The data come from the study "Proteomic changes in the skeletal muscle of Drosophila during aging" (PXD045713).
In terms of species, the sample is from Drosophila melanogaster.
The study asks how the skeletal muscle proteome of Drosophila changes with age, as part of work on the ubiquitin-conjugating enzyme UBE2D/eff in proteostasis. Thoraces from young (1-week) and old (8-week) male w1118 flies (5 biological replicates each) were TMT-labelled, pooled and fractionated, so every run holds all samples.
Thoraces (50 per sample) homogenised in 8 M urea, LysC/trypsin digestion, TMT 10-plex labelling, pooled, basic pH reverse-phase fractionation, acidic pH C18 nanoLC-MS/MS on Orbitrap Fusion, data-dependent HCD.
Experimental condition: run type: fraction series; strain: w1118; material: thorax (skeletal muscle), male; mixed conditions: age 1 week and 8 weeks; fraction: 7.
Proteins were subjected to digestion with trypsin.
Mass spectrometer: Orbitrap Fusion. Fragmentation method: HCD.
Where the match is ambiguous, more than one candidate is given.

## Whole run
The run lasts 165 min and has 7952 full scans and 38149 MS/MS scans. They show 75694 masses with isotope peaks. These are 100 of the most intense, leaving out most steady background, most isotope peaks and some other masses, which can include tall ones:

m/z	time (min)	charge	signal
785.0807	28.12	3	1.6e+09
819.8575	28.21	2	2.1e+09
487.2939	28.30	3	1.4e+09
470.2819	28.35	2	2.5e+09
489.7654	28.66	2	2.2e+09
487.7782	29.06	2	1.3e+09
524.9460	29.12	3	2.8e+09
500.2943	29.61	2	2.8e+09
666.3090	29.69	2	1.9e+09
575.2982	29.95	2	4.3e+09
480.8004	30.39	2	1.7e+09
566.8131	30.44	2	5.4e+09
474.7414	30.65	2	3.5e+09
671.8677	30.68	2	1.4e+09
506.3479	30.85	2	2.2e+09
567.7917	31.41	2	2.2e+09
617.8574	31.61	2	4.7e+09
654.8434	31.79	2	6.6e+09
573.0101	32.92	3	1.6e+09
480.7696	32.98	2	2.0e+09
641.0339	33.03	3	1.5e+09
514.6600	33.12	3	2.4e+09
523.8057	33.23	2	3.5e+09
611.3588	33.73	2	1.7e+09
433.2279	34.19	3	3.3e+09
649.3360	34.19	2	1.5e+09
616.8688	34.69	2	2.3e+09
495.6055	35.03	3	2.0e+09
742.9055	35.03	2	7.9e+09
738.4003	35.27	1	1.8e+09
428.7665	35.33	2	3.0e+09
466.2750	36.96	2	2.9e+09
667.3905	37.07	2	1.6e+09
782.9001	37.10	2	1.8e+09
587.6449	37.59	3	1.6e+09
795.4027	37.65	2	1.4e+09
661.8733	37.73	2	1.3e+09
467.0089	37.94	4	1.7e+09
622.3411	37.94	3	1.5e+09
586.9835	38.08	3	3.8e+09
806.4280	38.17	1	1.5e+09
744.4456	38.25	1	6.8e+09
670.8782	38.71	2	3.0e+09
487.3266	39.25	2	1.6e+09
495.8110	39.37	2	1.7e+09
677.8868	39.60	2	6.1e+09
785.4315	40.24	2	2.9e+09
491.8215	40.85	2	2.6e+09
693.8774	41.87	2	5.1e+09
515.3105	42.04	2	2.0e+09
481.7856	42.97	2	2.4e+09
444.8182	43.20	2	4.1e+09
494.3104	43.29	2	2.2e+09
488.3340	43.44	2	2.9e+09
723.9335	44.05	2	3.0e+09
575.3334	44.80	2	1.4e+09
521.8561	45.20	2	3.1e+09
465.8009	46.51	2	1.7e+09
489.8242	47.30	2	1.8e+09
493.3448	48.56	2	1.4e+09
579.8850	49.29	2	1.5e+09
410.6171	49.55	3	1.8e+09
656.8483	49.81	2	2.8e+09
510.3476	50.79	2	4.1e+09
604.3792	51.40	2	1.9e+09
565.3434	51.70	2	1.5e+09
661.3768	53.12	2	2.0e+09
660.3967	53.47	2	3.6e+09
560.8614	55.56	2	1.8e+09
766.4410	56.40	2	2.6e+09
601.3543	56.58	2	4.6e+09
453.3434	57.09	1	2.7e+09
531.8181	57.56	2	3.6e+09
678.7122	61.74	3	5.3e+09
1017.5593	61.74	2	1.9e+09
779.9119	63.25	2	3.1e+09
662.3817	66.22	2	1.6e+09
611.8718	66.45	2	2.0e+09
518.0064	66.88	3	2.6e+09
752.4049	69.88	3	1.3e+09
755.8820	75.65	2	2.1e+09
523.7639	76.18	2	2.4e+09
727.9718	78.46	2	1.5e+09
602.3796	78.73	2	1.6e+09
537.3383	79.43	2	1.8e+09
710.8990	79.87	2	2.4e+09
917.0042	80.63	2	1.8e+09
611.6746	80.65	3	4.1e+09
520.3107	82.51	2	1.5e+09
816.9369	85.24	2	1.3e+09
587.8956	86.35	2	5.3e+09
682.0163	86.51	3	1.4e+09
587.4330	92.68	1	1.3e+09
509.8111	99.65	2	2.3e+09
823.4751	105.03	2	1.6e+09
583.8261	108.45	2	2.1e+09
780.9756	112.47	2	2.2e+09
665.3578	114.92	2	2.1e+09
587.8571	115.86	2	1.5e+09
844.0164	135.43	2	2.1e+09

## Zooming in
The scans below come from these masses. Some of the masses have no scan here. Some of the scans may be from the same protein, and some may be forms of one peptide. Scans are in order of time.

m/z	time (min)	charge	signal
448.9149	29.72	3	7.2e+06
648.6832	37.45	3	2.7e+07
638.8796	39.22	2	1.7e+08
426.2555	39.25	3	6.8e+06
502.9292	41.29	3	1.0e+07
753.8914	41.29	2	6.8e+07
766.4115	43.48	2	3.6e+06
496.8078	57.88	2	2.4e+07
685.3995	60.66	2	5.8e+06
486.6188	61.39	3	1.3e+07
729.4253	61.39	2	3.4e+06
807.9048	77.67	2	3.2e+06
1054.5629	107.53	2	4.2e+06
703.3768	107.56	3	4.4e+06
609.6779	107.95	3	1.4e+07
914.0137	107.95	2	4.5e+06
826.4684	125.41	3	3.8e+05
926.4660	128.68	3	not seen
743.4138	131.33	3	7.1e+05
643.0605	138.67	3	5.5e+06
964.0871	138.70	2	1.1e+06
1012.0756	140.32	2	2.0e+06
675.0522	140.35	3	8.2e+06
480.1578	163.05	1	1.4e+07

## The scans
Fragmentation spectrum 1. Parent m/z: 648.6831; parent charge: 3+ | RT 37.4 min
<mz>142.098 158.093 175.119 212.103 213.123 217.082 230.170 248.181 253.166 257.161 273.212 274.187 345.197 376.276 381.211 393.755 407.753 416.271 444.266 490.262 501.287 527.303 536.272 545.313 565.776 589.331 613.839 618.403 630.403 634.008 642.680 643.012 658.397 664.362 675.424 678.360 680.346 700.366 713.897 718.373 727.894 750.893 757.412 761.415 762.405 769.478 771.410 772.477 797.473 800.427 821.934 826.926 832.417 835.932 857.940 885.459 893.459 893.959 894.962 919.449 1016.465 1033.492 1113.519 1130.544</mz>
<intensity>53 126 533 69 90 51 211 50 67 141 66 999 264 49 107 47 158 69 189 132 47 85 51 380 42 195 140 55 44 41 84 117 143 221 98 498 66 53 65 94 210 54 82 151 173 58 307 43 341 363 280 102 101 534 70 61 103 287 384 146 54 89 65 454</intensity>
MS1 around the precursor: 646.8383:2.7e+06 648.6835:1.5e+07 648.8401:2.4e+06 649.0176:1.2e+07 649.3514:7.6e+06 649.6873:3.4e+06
Fragment annotation: y1-NH3 (158.093) | y1 (175.119) | internal PN (212.103) | internal SE (217.082) | tag ion (230.170) | y2-NH3 (257.161) | y2 (274.187) | b1 (345.197) | b5++ (407.753) | a2 (416.271) | b2 (444.266) | y4 (490.262) | b3-H2O (527.303) | b3 (545.313) | y10++ (565.776) | y5 (589.331) | b9++ (613.839) | a4 (630.403) | p-H2O+++ (642.680) | p-NH3+++ (643.012) | b4 (658.397) | b10++ (678.360) | y12++ (700.366) | y6 (718.373) | b11++ (727.894) | y13++ (750.893) | b12-H2O++ (762.405) | b12++ (771.410) | b5-NH3 (797.473) | y14++ (800.427) | b13-H2O++ (826.926) | y7 (832.417) | b13++ (835.932) | b14++ (885.459) | y8 (919.449) | y9-NH3 (1016.465) | y9 (1033.492) | y10-NH3 (1113.519) | y10 (1130.544)
Proposed peptide: [TMT6plex]-DVTLRPNSNEVSEVR
Confidence: confident
Not ruled out: none found
Source protein: isopentenyl-diphosphate Delta-isomerase (CG5919-RA, B5RIJ6)

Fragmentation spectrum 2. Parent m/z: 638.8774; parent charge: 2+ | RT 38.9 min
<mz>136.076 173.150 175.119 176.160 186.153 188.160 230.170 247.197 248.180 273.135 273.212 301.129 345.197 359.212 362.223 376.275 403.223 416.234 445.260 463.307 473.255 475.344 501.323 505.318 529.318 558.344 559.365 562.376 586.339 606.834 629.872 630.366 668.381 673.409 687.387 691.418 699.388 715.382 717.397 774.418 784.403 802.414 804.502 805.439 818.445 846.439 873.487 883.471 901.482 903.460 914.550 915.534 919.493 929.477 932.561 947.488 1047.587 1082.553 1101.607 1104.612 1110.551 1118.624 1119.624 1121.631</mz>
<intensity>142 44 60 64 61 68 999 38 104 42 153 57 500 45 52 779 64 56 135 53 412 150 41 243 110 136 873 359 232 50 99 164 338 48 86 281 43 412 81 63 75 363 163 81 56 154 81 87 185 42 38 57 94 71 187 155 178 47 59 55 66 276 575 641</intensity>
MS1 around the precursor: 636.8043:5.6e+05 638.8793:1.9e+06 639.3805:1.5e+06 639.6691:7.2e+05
Fragment annotation: tag ion (230.170) | b1 (345.197) | y1 (376.275) | a2 (445.260) | b2 (473.255) | y2 (475.344) | a3 (558.344) | y3 (562.376) | b3 (586.339) | p-H2O++ (629.872) | p-NH3++ (630.366) | y4-H2O (673.409) | a4 (687.387) | y4 (691.418) | b4 (715.382) | a5 (774.418) | b5-H2O (784.403) | b5 (802.414) | y5 (804.502) | a6 (873.487) | b6-H2O (883.471) | b6 (901.482) | y6-H2O (914.550) | y6-NH3 (915.534) | y6 (932.561)
Proposed peptide: [TMT6plex]-DQLESVK[TMT6plex]
Confidence: confident
Not ruled out: none found
Source protein: Ryanodine receptor (RyR, Q24498)

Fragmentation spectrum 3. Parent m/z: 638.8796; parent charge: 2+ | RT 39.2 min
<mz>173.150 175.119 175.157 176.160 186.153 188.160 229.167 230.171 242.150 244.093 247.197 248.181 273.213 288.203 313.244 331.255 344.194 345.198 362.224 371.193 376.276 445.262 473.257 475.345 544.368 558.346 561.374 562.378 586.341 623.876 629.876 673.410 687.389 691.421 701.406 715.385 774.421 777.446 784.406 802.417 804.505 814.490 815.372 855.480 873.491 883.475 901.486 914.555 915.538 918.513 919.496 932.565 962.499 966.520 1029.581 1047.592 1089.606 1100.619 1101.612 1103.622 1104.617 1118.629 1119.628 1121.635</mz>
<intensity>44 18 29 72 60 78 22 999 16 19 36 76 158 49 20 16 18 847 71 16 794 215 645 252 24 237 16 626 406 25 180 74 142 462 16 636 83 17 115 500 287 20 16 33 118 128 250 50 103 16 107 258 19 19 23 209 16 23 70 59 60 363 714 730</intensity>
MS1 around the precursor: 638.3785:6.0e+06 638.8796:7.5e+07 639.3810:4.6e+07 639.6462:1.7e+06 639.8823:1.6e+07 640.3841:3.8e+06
The same precursor as scan 2 and at about the same time. The peaks in common include that scan's b5, b6, y1, y2, y3, y4, y5 and y6.
Fragment annotation: tag ion (230.171) | internal QL (242.150) | b1 (345.198) | internal QLE (371.193) | y1 (376.276) | a2 (445.262) | b2 (473.257) | y2 (475.345) | y3-H2O (544.368) | a3 (558.346) | y3 (562.378) | b3 (586.341) | p-H2O++ (629.876) | y4-H2O (673.410) | a4 (687.389) | y4 (691.421) | b4 (715.385) | a5 (774.421) | b5-H2O (784.406) | b5 (802.417) | y5 (804.505) | a6 (873.491) | b6-H2O (883.475) | b6 (901.486) | y6-H2O (914.555) | y6-NH3 (915.538) | y6 (932.565)
Proposed peptide: [TMT6plex]-DQLESVK[TMT6plex]
Confidence: confident
Not ruled out: none found
Source protein: Ryanodine receptor (RyR, Q24498)

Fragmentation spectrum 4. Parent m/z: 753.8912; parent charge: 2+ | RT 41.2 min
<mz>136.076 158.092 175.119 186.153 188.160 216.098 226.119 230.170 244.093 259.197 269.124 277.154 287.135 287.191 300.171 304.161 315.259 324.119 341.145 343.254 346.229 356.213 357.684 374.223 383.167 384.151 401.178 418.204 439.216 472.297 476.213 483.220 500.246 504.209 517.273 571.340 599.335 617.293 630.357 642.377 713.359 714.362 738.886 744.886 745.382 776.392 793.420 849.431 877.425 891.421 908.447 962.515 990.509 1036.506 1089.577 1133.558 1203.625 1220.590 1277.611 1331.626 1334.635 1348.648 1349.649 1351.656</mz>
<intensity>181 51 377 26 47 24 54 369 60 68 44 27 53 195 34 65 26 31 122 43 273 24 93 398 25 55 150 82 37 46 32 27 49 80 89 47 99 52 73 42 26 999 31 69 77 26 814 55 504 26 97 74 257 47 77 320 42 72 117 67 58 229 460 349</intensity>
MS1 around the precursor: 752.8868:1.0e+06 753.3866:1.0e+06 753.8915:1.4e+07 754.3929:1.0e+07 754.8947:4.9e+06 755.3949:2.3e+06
Fragment annotation: imm. Y (136.076) | y1-NH3 (158.092) | y1 (175.119) | internal QD-CO (216.098) | internal PQ (226.119) | tag ion (230.170) | internal QD (244.093) | a1 (259.197) | internal YI (277.154) | y2-NH3 (287.135) | b1 (287.191) | y2 (304.161) | internal PQD (341.145) | a2 (346.229) | b2-H2O (356.213) | b2 (374.223) | y3-NH3 (401.178) | y3 (418.204) | y4-NH3 (500.246) | internal PQDY (504.209) | y4 (517.273) | a4 (571.340) | b4 (599.335) | internal PQDYI (617.293) | y5 (630.357) | b5 (714.362) | p-H2O++ (744.886) | p-NH3++ (745.382) | y6-NH3 (776.392) | y6 (793.420) | a6 (849.431) | b6 (877.425) | y7-NH3 (891.421) | y7 (908.447) | a7 (962.515) | b7 (990.509) | y8 (1036.506) | b8 (1089.577) | y9 (1133.558) | b9 (1203.625) | y10 (1220.590)
Proposed peptide: [TMT6plex]-GSPQDYIVNER
Confidence: confident
Not ruled out: none found
Source protein: Tetraspanin (Tsp42Ef, Q7K010)

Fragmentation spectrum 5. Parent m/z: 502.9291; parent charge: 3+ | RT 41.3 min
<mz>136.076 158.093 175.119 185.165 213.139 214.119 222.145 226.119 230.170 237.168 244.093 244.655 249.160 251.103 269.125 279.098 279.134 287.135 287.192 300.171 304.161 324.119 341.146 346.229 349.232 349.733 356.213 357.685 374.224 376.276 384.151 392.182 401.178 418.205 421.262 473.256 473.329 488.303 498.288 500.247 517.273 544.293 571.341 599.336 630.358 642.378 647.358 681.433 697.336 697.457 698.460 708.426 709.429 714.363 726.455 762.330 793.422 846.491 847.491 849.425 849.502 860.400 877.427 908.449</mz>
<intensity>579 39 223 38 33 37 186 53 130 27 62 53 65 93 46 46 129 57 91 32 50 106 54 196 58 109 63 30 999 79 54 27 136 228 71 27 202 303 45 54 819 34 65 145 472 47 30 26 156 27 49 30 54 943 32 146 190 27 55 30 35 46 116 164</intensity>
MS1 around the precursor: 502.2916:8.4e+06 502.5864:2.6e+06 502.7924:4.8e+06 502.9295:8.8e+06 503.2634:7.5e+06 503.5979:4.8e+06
Same neutral mass as scan 4, in a different charge state and at about the same time. Recurring here: that scan's b6, y1, y2, y3, y4, y5, y6 and y7.
Fragment annotation: imm. Y (136.076) | y1-NH3 (158.093) | y1 (175.119) | internal VN (214.119) | internal PQ (226.119) | tag ion (230.170) | internal QD (244.093) | internal DY-CO (251.103) | internal DY (279.098) | y2-NH3 (287.135) | b1 (287.192) | y2 (304.161) | internal PQD (341.146) | a2 (346.229) | b2-H2O (356.213) | b2 (374.224) | internal DYI (392.182) | y3-NH3 (401.178) | y3 (418.205) | y4-NH3 (500.247) | y4 (517.273) | a4 (571.341) | b4 (599.336) | y5 (630.358) | b5-NH3 (697.336) | b5 (714.363) | y6 (793.422) | b6-NH3 (860.400) | b6 (877.427) | y7 (908.449)
Proposed peptide: [TMT6plex]-GSPQDYIVNER
Confidence: confident
Not ruled out: none found
Source protein: Tetraspanin (Tsp42Ef, Q7K010)

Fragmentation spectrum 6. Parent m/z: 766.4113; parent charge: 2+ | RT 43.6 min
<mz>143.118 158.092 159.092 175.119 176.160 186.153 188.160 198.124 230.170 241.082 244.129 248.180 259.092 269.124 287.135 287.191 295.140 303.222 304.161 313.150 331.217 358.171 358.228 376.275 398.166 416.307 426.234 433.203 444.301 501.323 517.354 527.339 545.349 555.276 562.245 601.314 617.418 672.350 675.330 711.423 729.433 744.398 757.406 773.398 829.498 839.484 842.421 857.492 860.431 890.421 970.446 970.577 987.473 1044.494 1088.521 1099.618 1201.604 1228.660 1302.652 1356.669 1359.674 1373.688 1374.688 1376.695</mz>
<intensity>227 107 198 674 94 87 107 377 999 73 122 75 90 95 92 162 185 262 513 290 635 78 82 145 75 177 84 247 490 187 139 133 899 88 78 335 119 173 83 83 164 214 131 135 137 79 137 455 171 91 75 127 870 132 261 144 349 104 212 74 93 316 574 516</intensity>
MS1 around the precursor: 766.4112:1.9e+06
Fragment annotation: y1-NH3 (158.092) | y1 (175.119) | tag ion (230.170) | internal EE-H2O (241.082) | internal EE (259.092) | y2-NH3 (287.135) | internal PSQ-H2O (295.140) | a1 (303.222) | y2 (304.161) | internal PSQ (313.150) | b1 (331.217) | a2 (416.307) | internal PSQI (426.234) | y3 (433.203) | b2 (444.301) | a3 (517.354) | b3-H2O (527.339) | b3 (545.349) | internal PSQIE (555.276) | y4 (562.245) | y5 (675.330) | b5-H2O (711.423) | b5 (729.433) | p-H2O++ (757.406) | a6 (829.498) | b6-H2O (839.484) | b6 (857.492) | y7 (890.421) | y8-NH3 (970.446) | b7 (970.577) | y8 (987.473) | y9 (1088.521) | b8 (1099.618) | y10 (1201.604) | b9 (1228.660)
Proposed peptide: [TMT6plex]-TLTPSQIEEER
Confidence: confident
Not ruled out: none found
Source protein: LD29166p (CG7407, Q7K1Z3)

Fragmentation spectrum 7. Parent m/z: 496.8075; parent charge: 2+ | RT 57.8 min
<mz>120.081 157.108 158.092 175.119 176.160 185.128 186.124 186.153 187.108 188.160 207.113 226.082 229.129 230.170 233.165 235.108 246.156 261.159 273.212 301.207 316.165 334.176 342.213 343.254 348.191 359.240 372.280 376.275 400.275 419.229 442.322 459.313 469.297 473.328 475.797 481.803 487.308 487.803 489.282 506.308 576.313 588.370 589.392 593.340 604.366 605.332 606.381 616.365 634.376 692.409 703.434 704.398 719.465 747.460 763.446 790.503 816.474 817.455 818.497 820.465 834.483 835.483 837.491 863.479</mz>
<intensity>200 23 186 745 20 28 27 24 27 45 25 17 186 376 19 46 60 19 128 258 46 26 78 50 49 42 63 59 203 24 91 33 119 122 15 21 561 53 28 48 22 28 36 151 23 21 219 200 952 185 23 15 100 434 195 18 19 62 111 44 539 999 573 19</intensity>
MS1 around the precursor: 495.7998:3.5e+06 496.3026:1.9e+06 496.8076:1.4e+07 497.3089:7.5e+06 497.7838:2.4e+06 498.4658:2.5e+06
Fragment annotation: imm. F (120.081) | y1-H2O (157.108) | y1-NH3 (158.092) | y1 (175.119) | internal LA (185.128) | internal VS (187.108) | internal SF-CO (207.113) | y2-NH3 (229.129) | tag ion (230.170) | internal FL-CO (233.165) | internal SF (235.108) | y2 (246.156) | internal FL (261.159) | a1 (273.212) | b1 (301.207) | internal VSF-H2O (316.165) | internal VSF (334.176) | y3-NH3 (342.213) | internal SFL (348.191) | y3 (359.240) | a2 (372.280) | b2 (400.275) | internal SFLA (419.229) | a3 (459.313) | b3-H2O (469.297) | b3 (487.308) | p-H2O++ (487.803) | y4-NH3 (489.282) | y4 (506.308) | y5-NH3 (576.313) | y5 (593.340) | a4 (606.381) | b4-H2O (616.365) | b4 (634.376) | y6 (692.409) | a5 (719.465) | b5 (747.460) | a6 (790.503) | b6 (818.497)
Proposed peptide: [TMT6plex]-AVSFLAR
Confidence: fairly confident
Not ruled out: none found
Source protein: Ryanodine receptor (RyR, Q24498)

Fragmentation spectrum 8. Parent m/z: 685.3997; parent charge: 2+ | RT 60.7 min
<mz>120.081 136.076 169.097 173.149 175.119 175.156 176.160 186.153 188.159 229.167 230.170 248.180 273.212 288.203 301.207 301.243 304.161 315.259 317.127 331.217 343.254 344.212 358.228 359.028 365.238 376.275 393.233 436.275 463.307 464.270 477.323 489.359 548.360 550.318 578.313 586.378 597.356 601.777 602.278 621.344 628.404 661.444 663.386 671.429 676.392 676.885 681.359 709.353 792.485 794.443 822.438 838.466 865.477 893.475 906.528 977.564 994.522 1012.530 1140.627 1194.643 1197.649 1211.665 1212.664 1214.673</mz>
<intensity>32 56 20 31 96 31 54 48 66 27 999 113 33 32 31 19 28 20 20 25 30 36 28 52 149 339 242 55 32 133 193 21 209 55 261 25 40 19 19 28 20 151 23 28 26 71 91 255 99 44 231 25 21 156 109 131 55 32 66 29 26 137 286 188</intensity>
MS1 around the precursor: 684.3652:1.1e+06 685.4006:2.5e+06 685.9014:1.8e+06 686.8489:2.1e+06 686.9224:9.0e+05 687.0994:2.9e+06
Fragment annotation: imm. Y (136.076) | tag ion (230.170) | internal ANM (317.127) | a1 (365.238) | y1 (376.275) | b1 (393.233) | a2 (436.275) | b2 (464.270) | y2 (477.323) | y3 (548.360) | a3 (550.318) | b3 (578.313) | y4 (661.444) | p-H2O++ (676.392) | p-NH3++ (676.885) | a4 (681.359) | b4 (709.353) | y5 (792.485) | a5 (794.443) | b5 (822.438) | a6 (865.477) | b6 (893.475) | y6 (906.528) | y7 (977.564) | b7 (994.522)
Proposed peptide: [TMT6plex]-YANMLATK[TMT6plex]
Confidence: confident
Not ruled out: none found
Source protein: CDK5RAP3 protein homolog (CG30291, Q95SK3)

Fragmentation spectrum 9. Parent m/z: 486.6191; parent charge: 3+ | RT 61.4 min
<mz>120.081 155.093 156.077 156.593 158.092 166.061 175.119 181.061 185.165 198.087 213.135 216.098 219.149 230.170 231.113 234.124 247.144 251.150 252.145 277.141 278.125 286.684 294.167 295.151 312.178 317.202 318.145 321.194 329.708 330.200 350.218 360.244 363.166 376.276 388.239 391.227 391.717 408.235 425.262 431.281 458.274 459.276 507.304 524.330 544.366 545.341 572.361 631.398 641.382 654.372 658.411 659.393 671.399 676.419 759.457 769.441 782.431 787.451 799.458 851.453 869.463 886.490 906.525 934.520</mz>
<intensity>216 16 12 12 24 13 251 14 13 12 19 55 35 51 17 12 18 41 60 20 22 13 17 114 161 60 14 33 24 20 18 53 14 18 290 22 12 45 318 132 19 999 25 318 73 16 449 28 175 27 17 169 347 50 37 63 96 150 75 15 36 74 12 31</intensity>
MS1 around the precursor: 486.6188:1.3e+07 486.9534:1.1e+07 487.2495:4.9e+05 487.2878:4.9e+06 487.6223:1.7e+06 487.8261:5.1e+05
Fragment annotation: imm. F (120.081) | y2++ (156.593) | y1-NH3 (158.092) | y1 (175.119) | internal SQ-H2O (198.087) | y3++ (213.135) | internal SQ (216.098) | internal FV-CO (219.149) | tag ion (230.170) | internal FV (247.144) | internal IH (251.150) | y2-H2O (294.167) | y2-NH3 (295.151) | y2 (312.178) | b1 (317.202) | internal VIH (350.218) | a2 (360.244) | internal SQF (363.166) | b2 (388.239) | y6-NH3++ (391.717) | y3-NH3 (408.235) | y3 (425.262) | a3 (431.281) | b3 (459.276) | y4-NH3 (507.304) | y4 (524.330) | a4 (544.366) | b4 (572.361) | a5 (631.398) | b5-H2O (641.382) | y5-NH3 (654.372) | b5 (659.393) | y5 (671.399) | a6 (759.457) | b6-H2O (769.441) | y6-NH3 (782.431) | b6 (787.451) | y6 (799.458) | y7-NH3 (869.463) | y7 (886.490) | a7 (906.525) | b7 (934.520)
Proposed peptide: [TMT6plex]-SAALSQFVIHR
Confidence: confident
Not ruled out: none found
Source protein: Phospholipid-transporting ATPase (CG6263, Q9VK06)

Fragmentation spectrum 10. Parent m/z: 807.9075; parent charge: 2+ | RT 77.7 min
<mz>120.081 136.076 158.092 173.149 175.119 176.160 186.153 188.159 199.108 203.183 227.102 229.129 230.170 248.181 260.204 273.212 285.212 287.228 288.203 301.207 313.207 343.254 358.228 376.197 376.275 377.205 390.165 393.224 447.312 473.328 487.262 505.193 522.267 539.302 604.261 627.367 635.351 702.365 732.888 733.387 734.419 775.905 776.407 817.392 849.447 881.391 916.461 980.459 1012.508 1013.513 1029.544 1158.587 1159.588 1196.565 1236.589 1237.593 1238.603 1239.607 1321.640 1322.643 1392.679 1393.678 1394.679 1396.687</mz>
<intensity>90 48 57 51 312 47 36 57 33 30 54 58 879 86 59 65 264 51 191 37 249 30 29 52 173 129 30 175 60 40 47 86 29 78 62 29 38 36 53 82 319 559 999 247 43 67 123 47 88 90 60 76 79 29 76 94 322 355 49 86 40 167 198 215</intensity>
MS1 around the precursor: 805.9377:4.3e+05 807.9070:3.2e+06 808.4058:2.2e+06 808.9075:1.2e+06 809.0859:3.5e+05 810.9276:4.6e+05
Fragment annotation: imm. F (120.081) | imm. Y (136.076) | y1-NH3 (158.092) | y1 (175.119) | y2-NH3 (229.129) | tag ion (230.170) | y3-NH3 (376.197) | b1 (377.205) | internal PEY (390.165) | y3 (393.224) | internal PEYD (505.193) | y4 (522.267) | b3-CH4SO (539.302) | internal PEYDV (604.261) | y5 (635.351) | b4-CH4SO (702.365) | y6 (734.419) | p-CH4SO++ (775.905) | p-CH4SO++ M+1 (776.407) | b5-CH4SO (817.392) | y7 (849.447) | b5 (881.391) | b6-CH4SO (916.461) | b6 (980.459) | y8 (1012.508) | y8 M+1 (1013.513) | b7-CH4SO (1029.544) | b8-CH4SO (1158.587) | b8-CH4SO M+1 (1159.588) | y10 (1238.603) | y10 M+1 (1239.607)
Proposed peptide: [TMT6plex]-M[Oxidation]PEYDVIEFAR
Confidence: confident
Not ruled out: none found
Source protein: Ryanodine receptor (RyR, Q24498)

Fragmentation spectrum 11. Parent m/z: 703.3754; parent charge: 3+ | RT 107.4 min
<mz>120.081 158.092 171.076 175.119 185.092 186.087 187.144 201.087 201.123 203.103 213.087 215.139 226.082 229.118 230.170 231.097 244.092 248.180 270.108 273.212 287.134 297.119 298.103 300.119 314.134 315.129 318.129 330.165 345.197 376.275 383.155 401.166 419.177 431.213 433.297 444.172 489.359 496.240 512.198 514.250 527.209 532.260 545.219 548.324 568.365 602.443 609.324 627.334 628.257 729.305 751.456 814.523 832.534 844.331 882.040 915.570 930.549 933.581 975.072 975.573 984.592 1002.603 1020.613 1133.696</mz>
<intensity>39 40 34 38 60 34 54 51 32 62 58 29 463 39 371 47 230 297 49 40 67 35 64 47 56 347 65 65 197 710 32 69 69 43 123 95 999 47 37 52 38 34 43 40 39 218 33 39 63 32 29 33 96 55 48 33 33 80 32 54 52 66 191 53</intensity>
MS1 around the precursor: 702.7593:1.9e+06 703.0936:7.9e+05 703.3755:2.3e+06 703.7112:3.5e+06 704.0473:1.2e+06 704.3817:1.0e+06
Fragment annotation: internal NA-CO (158.092) | internal TT-H2O (185.092) | internal NA (186.087) | internal TI-CO (187.144) | internal AE (201.087) | internal LS (201.123) | internal TT (203.103) | internal ET-H2O (213.087) | internal TI (215.139) | b2-H2O (226.082) | internal DL (229.118) | tag ion (230.170) | internal ET (231.097) | b2 (244.092) | a3 (287.134) | b3-H2O (297.119) | b3-NH3 (298.103) | internal TTD-H2O (300.119) | b3 (315.129) | internal TTD (318.129) | internal TDL (330.165) | y1 (376.275) | internal TTTD (419.177) | internal TTDL (431.213) | b4 (444.172) | y2 (489.359) | b5-H2O (527.209) | b5 (545.219) | y3 (602.443) | b6-H2O (628.257) | b7-H2O (729.305) | y5-H2O (814.523) | y5 (832.534) | b8-H2O (844.331) | y6-H2O (915.570) | y6 (933.581) | y7-H2O (1002.603) | y7 (1020.613) | y8 (1133.696)
Proposed peptide: [Acetyl]-SNAETTTDLLSTETILK[TMT6plex]
Confidence: confident
Not ruled out: none found
Source protein: Lin-52, isoform A (lin-52, Q9W482)

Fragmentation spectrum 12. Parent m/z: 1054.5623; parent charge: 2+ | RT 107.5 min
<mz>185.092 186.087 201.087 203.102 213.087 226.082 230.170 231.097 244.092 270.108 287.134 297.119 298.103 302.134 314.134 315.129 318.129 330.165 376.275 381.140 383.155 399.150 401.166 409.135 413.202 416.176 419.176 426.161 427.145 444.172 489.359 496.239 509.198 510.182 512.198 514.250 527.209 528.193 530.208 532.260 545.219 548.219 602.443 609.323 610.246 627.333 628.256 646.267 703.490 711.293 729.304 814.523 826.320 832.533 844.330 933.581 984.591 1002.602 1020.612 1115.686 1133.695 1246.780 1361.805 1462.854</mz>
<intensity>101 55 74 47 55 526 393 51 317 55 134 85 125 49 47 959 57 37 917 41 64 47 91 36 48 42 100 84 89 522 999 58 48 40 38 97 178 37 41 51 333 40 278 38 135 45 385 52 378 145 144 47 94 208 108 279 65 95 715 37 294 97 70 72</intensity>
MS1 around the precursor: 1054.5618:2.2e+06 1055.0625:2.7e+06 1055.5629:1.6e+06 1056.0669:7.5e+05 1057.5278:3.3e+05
Same neutral mass as scan 11, in a different charge state and at about the same time. Recurring here: scan 11's b5, y1, y2, y3, y5, y6, y7 and y8.
Fragment annotation: internal TT-H2O (185.092) | internal NA (186.087) | internal AE (201.087) | internal TT (203.102) | internal ET-H2O (213.087) | b2-H2O (226.082) | tag ion (230.170) | internal ET (231.097) | b2 (244.092) | a3 (287.134) | b3-H2O (297.119) | b3-NH3 (298.103) | internal AET (302.134) | b3 (315.129) | internal TTD (318.129) | internal TDL (330.165) | y1 (376.275) | a4 (416.176) | internal TTTD (419.176) | b4-H2O (426.161) | b4-NH3 (427.145) | b4 (444.172) | y2 (489.359) | b5-H2O (527.209) | b5-NH3 (528.193) | b5 (545.219) | y3 (602.443) | b6-H2O (628.256) | b6 (646.267) | y4 (703.490) | b7-H2O (729.304) | y5-H2O (814.523) | y5 (832.533) | b8-H2O (844.330) | y6 (933.581) | y7-H2O (1002.602) | y7 (1020.612) | y8-H2O (1115.686) | y8 (1133.695) | y9 (1246.780) | y10 (1361.805) | y11 (1462.854)
Proposed peptide: [Acetyl]-SNAETTTDLLSTETILK[TMT6plex]
Confidence: confident
Not ruled out: none found
Source protein: Lin-52, isoform A (lin-52, Q9W482)

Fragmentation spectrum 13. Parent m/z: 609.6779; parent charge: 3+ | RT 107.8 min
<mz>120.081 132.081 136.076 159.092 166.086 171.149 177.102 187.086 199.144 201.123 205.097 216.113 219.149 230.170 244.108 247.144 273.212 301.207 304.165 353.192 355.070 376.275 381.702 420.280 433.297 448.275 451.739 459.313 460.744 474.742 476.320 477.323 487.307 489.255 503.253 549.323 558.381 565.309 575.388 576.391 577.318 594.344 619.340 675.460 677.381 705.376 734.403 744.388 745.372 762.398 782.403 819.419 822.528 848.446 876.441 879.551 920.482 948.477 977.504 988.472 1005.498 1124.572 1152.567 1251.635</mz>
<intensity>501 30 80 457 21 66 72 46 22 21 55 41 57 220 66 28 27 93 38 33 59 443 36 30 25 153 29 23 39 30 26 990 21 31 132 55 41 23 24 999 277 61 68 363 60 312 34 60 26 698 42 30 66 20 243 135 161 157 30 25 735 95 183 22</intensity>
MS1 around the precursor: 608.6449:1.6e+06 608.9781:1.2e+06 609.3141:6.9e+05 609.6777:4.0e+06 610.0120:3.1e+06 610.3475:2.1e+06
Fragment annotation: imm. F (120.081) | imm. W (159.092) | internal VV-CO (171.149) | internal GF-CO (177.102) | internal VV (199.144) | internal VT (201.123) | internal GF (205.097) | internal GW-CO (216.113) | internal FV-CO (219.149) | tag ion (230.170) | internal GW (244.108) | internal FV (247.144) | a1 (273.212) | b1 (301.207) | internal GFV (304.165) | y1 (376.275) | a2 (420.280) | b2 (448.275) | y2-H2O (459.313) | y2 (477.323) | a3 (549.323) | y3-H2O (558.381) | y3 (576.391) | b3 (577.318) | y4 (675.460) | a4 (677.381) | b4 (705.376) | a5 (734.403) | b5-H2O (744.388) | b5-NH3 (745.372) | b5 (762.398) | y5 (822.528) | y6 (879.551) | a6 (920.482) | b6 (948.477) | a7 (977.504) | b7-NH3 (988.472) | b7 (1005.498) | a8 (1124.572) | b8 (1152.567) | b9 (1251.635)
Proposed peptide: [TMT6plex]-AFEQGWGFVVTK[TMT6plex]
Confidence: confident
Not ruled out: none found
Source protein: Dihydropyrimidine dehydrogenase [NADP(+)] (su(r), Q4TWT4)

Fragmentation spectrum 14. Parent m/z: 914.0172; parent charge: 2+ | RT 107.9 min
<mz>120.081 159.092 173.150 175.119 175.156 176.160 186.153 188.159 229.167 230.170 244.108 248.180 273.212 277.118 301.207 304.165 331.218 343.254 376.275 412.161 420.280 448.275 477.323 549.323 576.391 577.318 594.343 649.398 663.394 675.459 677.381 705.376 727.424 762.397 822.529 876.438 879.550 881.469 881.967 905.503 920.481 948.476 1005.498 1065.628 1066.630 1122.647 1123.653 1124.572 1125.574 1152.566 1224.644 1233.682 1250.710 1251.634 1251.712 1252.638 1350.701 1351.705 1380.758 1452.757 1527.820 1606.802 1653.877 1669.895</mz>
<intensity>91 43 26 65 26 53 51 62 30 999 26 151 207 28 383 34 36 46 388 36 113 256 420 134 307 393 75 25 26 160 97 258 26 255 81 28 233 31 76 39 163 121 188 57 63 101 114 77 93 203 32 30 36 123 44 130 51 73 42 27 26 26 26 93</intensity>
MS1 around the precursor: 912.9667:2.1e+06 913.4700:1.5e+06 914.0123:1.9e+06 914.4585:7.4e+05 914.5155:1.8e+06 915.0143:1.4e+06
The same neutral mass as scan 13, in a different charge state and at about the same time. Shared peaks include scan 13's b8, b9, y1, y2, y3, y4, y5 and y6.
Fragment annotation: imm. F (120.081) | imm. W (159.092) | tag ion (230.170) | internal GW (244.108) | a1 (273.212) | internal FE (277.118) | b1 (301.207) | internal GFV (304.165) | y1 (376.275) | a2 (420.280) | b2 (448.275) | y2 (477.323) | a3 (549.323) | y3 (576.391) | b3 (577.318) | y4 (675.459) | a4 (677.381) | b4 (705.376) | b5 (762.397) | y5 (822.529) | y6 (879.550) | p-NH3++ (905.503) | a6 (920.481) | b6 (948.476) | b7 (1005.498) | y7 (1065.628) | y7 M+1 (1066.630) | y8 (1122.647) | y8 M+1 (1123.653) | a8 (1124.572) | a8 M+1 (1125.574) | b8 (1152.566) | y9-NH3 (1233.682) | y9 (1250.710) | b9 (1251.634) | y9 M+1 (1251.712) | b9 M+1 (1252.638) | b10 (1350.701) | b10 M+1 (1351.705)
Proposed peptide: [TMT6plex]-AFEQGWGFVVTK[TMT6plex]
Confidence: confident
Not ruled out: none found
Source protein: Dihydropyrimidine dehydrogenase [NADP(+)] (su(r), Q4TWT4)

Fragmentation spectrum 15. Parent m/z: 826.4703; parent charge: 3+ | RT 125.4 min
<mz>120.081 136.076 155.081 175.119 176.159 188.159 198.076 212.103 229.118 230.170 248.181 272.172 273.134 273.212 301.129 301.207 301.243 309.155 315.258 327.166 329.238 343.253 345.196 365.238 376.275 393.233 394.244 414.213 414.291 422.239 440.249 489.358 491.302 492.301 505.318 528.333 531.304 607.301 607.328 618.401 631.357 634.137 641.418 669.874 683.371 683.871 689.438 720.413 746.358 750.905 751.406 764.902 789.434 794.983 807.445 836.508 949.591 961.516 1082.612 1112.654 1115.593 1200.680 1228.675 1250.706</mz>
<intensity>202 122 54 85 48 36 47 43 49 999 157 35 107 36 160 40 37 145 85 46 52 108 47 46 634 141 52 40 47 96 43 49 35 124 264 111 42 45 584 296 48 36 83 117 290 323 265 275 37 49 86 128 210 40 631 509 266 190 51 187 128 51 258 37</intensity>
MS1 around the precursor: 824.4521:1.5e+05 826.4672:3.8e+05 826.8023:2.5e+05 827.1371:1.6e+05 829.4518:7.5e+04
Fragment annotation: imm. F (120.081) | imm. Y (136.076) | internal PG (155.081) | internal GPG (212.103) | internal DI (229.118) | tag ion (230.170) | internal HY-CO (273.134) | internal HY (301.129) | internal PGPG (309.155) | a1 (365.238) | y1 (376.275) | b1 (393.233) | internal LHY (414.213) | internal PGPGL (422.239) | b2 (492.301) | y2 (505.318) | b3 (607.328) | y3 (618.401) | b11++ (683.371) | b11++ M+1 (683.871) | y4 (689.438) | b4 (720.413) | b12++ (764.902) | b5-H2O (789.434) | b5 (807.445) | y5 (836.508) | y6 (949.591) | b7 (961.516) | y7 (1112.654) | b9 (1115.593) | a10 (1200.680) | b10 (1228.675)
Proposed peptide: [TMT6plex]-YVDISPGPGLHYIFALEK[TMT6plex]
Confidence: confident
Not ruled out: none found
Source protein: Vesicle-fusing ATPase 2 (Nsf2, P54351)

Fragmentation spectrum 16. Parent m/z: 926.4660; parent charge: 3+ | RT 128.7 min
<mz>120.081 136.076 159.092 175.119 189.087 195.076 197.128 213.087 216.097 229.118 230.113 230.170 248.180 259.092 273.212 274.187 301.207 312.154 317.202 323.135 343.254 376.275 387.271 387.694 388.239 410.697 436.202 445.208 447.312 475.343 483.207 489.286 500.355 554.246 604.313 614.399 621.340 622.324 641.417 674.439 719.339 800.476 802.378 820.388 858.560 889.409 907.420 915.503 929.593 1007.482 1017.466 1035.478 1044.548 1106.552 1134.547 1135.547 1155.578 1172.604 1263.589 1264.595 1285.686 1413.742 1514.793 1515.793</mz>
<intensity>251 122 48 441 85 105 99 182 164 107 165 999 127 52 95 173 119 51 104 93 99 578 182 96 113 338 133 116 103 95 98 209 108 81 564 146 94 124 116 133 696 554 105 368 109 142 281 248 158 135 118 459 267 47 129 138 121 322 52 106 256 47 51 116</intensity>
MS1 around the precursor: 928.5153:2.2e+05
Fragment annotation: imm. W (159.092) | y1 (175.119) | internal TS (189.087) | internal SQ (216.097) | internal VE (229.118) | internal TQ (230.113) | tag ion (230.170) | y2 (274.187) | b1 (317.202) | y3 (387.271) | b2 (388.239) | b3 (489.286) | y4 (500.355) | b4 (604.313) | y5 (614.399) | b5 (719.339) | y6 (800.476) | b6-H2O (802.378) | b6 (820.388) | b7-H2O (889.409) | b7 (907.420) | y7 (915.503) | a8 (1007.482) | b8-H2O (1017.466) | b8 (1035.478) | y8 (1044.548) | a9 (1106.552) | b9 (1134.547) | b9 M+1 (1135.547) | y9-NH3 (1155.578) | y9 (1172.604) | b10 (1263.589) | y10 (1285.686) | y11 (1413.742) | y12 (1514.793)
Proposed peptide: [TMT6plex]-SATDDTSQVETQLQEDWNLLVR
Confidence: confident
Not ruled out: none found
Source protein: Ryanodine receptor (RyR, Q24498)

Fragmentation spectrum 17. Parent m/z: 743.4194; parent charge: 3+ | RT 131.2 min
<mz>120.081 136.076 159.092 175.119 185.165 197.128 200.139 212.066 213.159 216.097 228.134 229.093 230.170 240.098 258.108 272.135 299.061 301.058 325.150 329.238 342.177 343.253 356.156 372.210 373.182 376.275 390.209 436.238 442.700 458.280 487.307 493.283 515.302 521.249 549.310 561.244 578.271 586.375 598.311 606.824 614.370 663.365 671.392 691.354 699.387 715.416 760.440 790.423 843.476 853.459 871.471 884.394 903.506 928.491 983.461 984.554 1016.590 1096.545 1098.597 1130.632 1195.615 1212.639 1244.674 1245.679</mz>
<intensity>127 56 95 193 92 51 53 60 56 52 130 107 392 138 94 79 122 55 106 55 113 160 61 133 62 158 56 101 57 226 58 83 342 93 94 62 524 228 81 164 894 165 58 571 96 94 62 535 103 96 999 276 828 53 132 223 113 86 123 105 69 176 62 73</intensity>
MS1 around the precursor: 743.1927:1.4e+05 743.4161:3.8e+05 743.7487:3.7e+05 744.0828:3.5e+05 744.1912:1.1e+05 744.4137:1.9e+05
Fragment annotation: y1 (175.119) | internal LV-CO (185.165) | internal LN-CO (200.139) | internal LV (213.159) | internal TN (216.097) | internal LN (228.134) | internal NN (229.093) | tag ion (230.170) | internal EQ-H2O (240.098) | internal EQ (258.108) | y2-NH3 (272.135) | internal LNN (342.177) | b1 (343.253) | y3-NH3 (373.182) | y3 (390.209) | b2 (458.280) | a3 (487.307) | b3 (515.302) | y4 (521.249) | y5-NH3 (561.244) | y5 (578.271) | a4 (586.375) | b4 (614.370) | y6 (691.354) | y7 (790.423) | a6 (843.476) | b6-H2O (853.459) | b6 (871.471) | y8 (903.506) | b7 (984.554) | y9 (1016.590) | b8 (1098.597) | y10 (1130.632) | b9-NH3 (1195.615) | b9 (1212.639) | y11 (1244.674) | y11 M+1 (1245.679)
Proposed peptide: [TMT6plex]-IDGVEQLNNILVIGMTNR
Confidence: fairly confident
Not ruled out: none found
Source protein: Vesicle-fusing ATPase 2 (Nsf2, P54351)

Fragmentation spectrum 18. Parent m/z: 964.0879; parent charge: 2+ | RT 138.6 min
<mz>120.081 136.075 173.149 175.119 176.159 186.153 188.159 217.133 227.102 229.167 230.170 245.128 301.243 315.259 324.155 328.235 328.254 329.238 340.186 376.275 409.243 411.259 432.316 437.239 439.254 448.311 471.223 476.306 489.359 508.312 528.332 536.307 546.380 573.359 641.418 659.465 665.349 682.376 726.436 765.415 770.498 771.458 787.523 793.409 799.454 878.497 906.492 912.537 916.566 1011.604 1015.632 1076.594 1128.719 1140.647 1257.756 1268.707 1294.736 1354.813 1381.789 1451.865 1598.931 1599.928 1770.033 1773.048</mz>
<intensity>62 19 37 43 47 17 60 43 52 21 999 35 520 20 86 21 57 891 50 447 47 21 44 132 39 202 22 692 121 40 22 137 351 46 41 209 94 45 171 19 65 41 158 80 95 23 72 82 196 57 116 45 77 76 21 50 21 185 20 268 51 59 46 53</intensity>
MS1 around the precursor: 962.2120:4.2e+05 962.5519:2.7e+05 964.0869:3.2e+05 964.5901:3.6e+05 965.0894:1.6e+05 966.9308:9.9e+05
Fragment annotation: imm. F (120.081) | internal FP-CO (217.133) | internal PE (227.102) | tag ion (230.170) | internal FP (245.128) | a1 (301.243) | internal PPE (324.155) | b1 (329.238) | internal PEL (340.186) | y1 (376.275) | internal PPEL (437.239) | internal PELV (439.254) | a2 (448.311) | internal FPPE (471.223) | b2 (476.306) | y2 (489.359) | internal PPELV (536.307) | y3 (546.380) | b3 (573.359) | y4 (659.465) | internal PPELVE (665.349) | y11++ (726.436) | y5-NH3 (770.498) | a5 (771.458) | y5 (787.523) | b5 (799.454) | b6 (912.537) | y6 (916.566) | b7 (1011.604) | y7 (1015.632) | y8 (1128.719) | b8 (1140.647) | y9 (1257.756) | b9 (1268.707) | y10 (1354.813) | b10 (1381.789) | y11 (1451.865) | y12 (1598.931) | y12 M+1 (1599.928)
Proposed peptide: [TMT6plex]-VFPPELVEQLGIK[TMT6plex]
Confidence: confident
Not ruled out: none found
Source protein: Vesicle-fusing ATPase 2 (Nsf2, P54351)

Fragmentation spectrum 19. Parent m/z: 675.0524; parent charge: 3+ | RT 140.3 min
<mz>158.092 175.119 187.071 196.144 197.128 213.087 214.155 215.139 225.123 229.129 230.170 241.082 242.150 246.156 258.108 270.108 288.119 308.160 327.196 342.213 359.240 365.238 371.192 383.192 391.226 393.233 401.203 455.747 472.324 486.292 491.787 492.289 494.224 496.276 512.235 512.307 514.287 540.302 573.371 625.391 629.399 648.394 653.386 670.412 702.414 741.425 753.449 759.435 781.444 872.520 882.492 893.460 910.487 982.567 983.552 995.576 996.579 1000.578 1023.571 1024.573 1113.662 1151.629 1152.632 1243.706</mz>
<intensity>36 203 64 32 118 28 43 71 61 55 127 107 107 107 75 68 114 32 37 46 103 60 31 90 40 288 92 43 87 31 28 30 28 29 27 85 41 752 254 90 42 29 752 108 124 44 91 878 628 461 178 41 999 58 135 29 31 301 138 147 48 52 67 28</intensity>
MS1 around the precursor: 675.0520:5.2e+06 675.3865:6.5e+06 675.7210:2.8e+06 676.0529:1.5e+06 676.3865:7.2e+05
Fragment annotation: y1-NH3 (158.092) | y1 (175.119) | internal GE (187.071) | internal TL-H2O (197.128) | internal LQ-CO (214.155) | internal TL (215.139) | y2-NH3 (229.129) | tag ion (230.170) | internal LQ (242.150) | y2 (246.156) | internal QE (258.108) | internal GET-H2O (270.108) | internal GET (288.119) | y3-NH3 (342.213) | y3 (359.240) | a1 (365.238) | internal LQE (371.192) | b1 (393.233) | internal LGET (401.203) | y4 (472.324) | y9-H2O++ (491.787) | y9-H2O++ M+1 (492.289) | a2 (512.307) | b2 (540.302) | y5 (573.371) | a3 (625.391) | b3 (653.386) | y6 (702.414) | y7-H2O (741.425) | a4 (753.449) | y7 (759.435) | b4 (781.444) | y8 (872.520) | a5 (882.492) | b5-NH3 (893.460) | b5 (910.487) | y9-H2O (982.567) | y9-NH3 (983.552) | a6 (995.576) | a6 M+1 (996.579) | y9 (1000.578) | b6 (1023.571) | b6 M+1 (1024.573) | y10 (1113.662) | b7 (1151.629) | b7 M+1 (1152.632)
Proposed peptide: [TMT6plex]-YFLQEIQLGETLIAR
Confidence: confident
Not ruled out: none found
Source protein: LD34461p (Tom20, Q95RF6)

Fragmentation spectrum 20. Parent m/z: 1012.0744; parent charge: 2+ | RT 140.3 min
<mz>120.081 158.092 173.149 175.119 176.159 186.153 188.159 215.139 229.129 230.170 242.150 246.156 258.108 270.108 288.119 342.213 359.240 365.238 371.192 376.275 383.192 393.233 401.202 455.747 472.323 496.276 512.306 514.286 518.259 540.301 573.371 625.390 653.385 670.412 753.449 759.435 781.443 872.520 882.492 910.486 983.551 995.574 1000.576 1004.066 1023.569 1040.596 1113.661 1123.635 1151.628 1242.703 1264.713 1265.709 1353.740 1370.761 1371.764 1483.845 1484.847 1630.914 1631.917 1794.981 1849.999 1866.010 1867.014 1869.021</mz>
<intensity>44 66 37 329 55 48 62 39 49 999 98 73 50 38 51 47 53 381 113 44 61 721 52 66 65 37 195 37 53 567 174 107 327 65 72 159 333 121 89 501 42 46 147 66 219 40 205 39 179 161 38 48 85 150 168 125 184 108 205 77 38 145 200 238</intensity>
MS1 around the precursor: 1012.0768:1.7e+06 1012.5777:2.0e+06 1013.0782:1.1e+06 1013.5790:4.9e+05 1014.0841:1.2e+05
Same neutral mass as scan 19, at another charge and at about the same time. The peaks in common include scan 19's y2, y3, y4, y5, y7, y8, y9 and y10.
Fragment annotation: imm. F (120.081) | y1-NH3 (158.092) | y1 (175.119) | internal TL (215.139) | y2-NH3 (229.129) | tag ion (230.170) | internal LQ (242.150) | y2 (246.156) | internal QE (258.108) | internal GET-H2O (270.108) | internal GET (288.119) | y3-NH3 (342.213) | y3 (359.240) | a1 (365.238) | internal LQE (371.192) | b1 (393.233) | internal LGET (401.202) | y4 (472.323) | a2 (512.306) | internal FLQE (518.259) | b2 (540.301) | y5 (573.371) | a3 (625.390) | b3 (653.385) | a4 (753.449) | y7 (759.435) | b4 (781.443) | y8 (872.520) | a5 (882.492) | b5 (910.486) | y9-NH3 (983.551) | a6 (995.574) | y9 (1000.576) | b6 (1023.569) | y10 (1113.661) | a7 (1123.635) | b7 (1151.628) | y11 (1242.703) | b8 (1264.713) | b8 M+1 (1265.709) | y12-NH3 (1353.740) | y12 (1370.761) | y12 M+1 (1371.764) | y13 (1483.845) | y13 M+1 (1484.847) | y14 (1630.914) | y14 M+1 (1631.917)
Proposed peptide: [TMT6plex]-YFLQEIQLGETLIAR
Confidence: confident
Not ruled out: none found
Source protein: LD34461p (Tom20, Q95RF6)

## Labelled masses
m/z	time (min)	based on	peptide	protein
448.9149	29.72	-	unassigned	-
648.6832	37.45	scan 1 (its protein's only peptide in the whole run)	[TMT6plex]-DVTLRPNSNEVSEVR	isopentenyl-diphosphate Delta-isomerase (B5RIJ6) (rests on one peptide)
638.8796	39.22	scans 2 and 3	[TMT6plex]-DQLESVK[TMT6plex]	RyR
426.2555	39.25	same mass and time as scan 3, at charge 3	[TMT6plex]-DQLESVK[TMT6plex]	RyR
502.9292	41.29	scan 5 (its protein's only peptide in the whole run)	[TMT6plex]-GSPQDYIVNER	Tsp42Ef (rests on one peptide)
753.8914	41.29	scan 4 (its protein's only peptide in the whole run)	[TMT6plex]-GSPQDYIVNER	Tsp42Ef (rests on one peptide)
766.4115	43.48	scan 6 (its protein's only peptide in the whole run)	[TMT6plex]-TLTPSQIEEER	LD29166p (Q7K1Z3) (rests on one peptide)
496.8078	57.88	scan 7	[TMT6plex]-AVSFLAR	RyR
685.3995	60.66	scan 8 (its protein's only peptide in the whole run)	[TMT6plex]-YANMLATK[TMT6plex]	CG30291 (rests on one peptide)
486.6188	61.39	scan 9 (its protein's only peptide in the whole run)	[TMT6plex]-SAALSQFVIHR	Phospholipid-transporting ATPase (Q9VK06) (rests on one peptide)
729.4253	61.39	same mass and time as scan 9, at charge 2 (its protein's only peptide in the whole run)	[TMT6plex]-SAALSQFVIHR	Phospholipid-transporting ATPase (Q9VK06) (rests on one peptide)
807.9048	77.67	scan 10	[TMT6plex]-M[Oxidation]PEYDVIEFAR	RyR
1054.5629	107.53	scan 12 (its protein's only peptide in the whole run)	[Acetyl]-SNAETTTDLLSTETILK[TMT6plex]	lin-52 (rests on one peptide)
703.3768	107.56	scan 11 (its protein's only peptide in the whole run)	[Acetyl]-SNAETTTDLLSTETILK[TMT6plex]	lin-52 (rests on one peptide)
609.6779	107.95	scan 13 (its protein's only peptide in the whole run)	[TMT6plex]-AFEQGWGFVVTK[TMT6plex]	su(r) (rests on one peptide)
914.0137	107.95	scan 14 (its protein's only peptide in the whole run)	[TMT6plex]-AFEQGWGFVVTK[TMT6plex]	su(r) (rests on one peptide)
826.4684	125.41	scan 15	[TMT6plex]-YVDISPGPGLHYIFALEK[TMT6plex]	Nsf2
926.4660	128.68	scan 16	[TMT6plex]-SATDDTSQVETQLQEDWNLLVR	RyR
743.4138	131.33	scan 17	[TMT6plex]-IDGVEQLNNILVIGMTNR	Nsf2
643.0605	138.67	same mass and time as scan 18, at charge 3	[TMT6plex]-VFPPELVEQLGIK[TMT6plex]	Nsf2
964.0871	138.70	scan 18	[TMT6plex]-VFPPELVEQLGIK[TMT6plex]	Nsf2
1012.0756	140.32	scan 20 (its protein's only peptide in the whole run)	[TMT6plex]-YFLQEIQLGETLIAR	Tom20 (rests on one peptide)
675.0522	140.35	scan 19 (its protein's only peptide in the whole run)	[TMT6plex]-YFLQEIQLGETLIAR	Tom20 (rests on one peptide)
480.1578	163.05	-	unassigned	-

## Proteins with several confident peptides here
- Scans 2, 3, 7, 10 and 16: 4 peptides of Ryanodine receptor (RyR, Q24498). These scans cover residues 3491-3512, 3656-3666, 4637-4643 and 5029-5035 of its 5127 residues.
- Scans 15, 17 and 18: 3 peptides of Vesicle-fusing ATPase 2 (Nsf2, P54351). These scans cover residues 38-55, 244-256 and 363-380 of its 752 residues.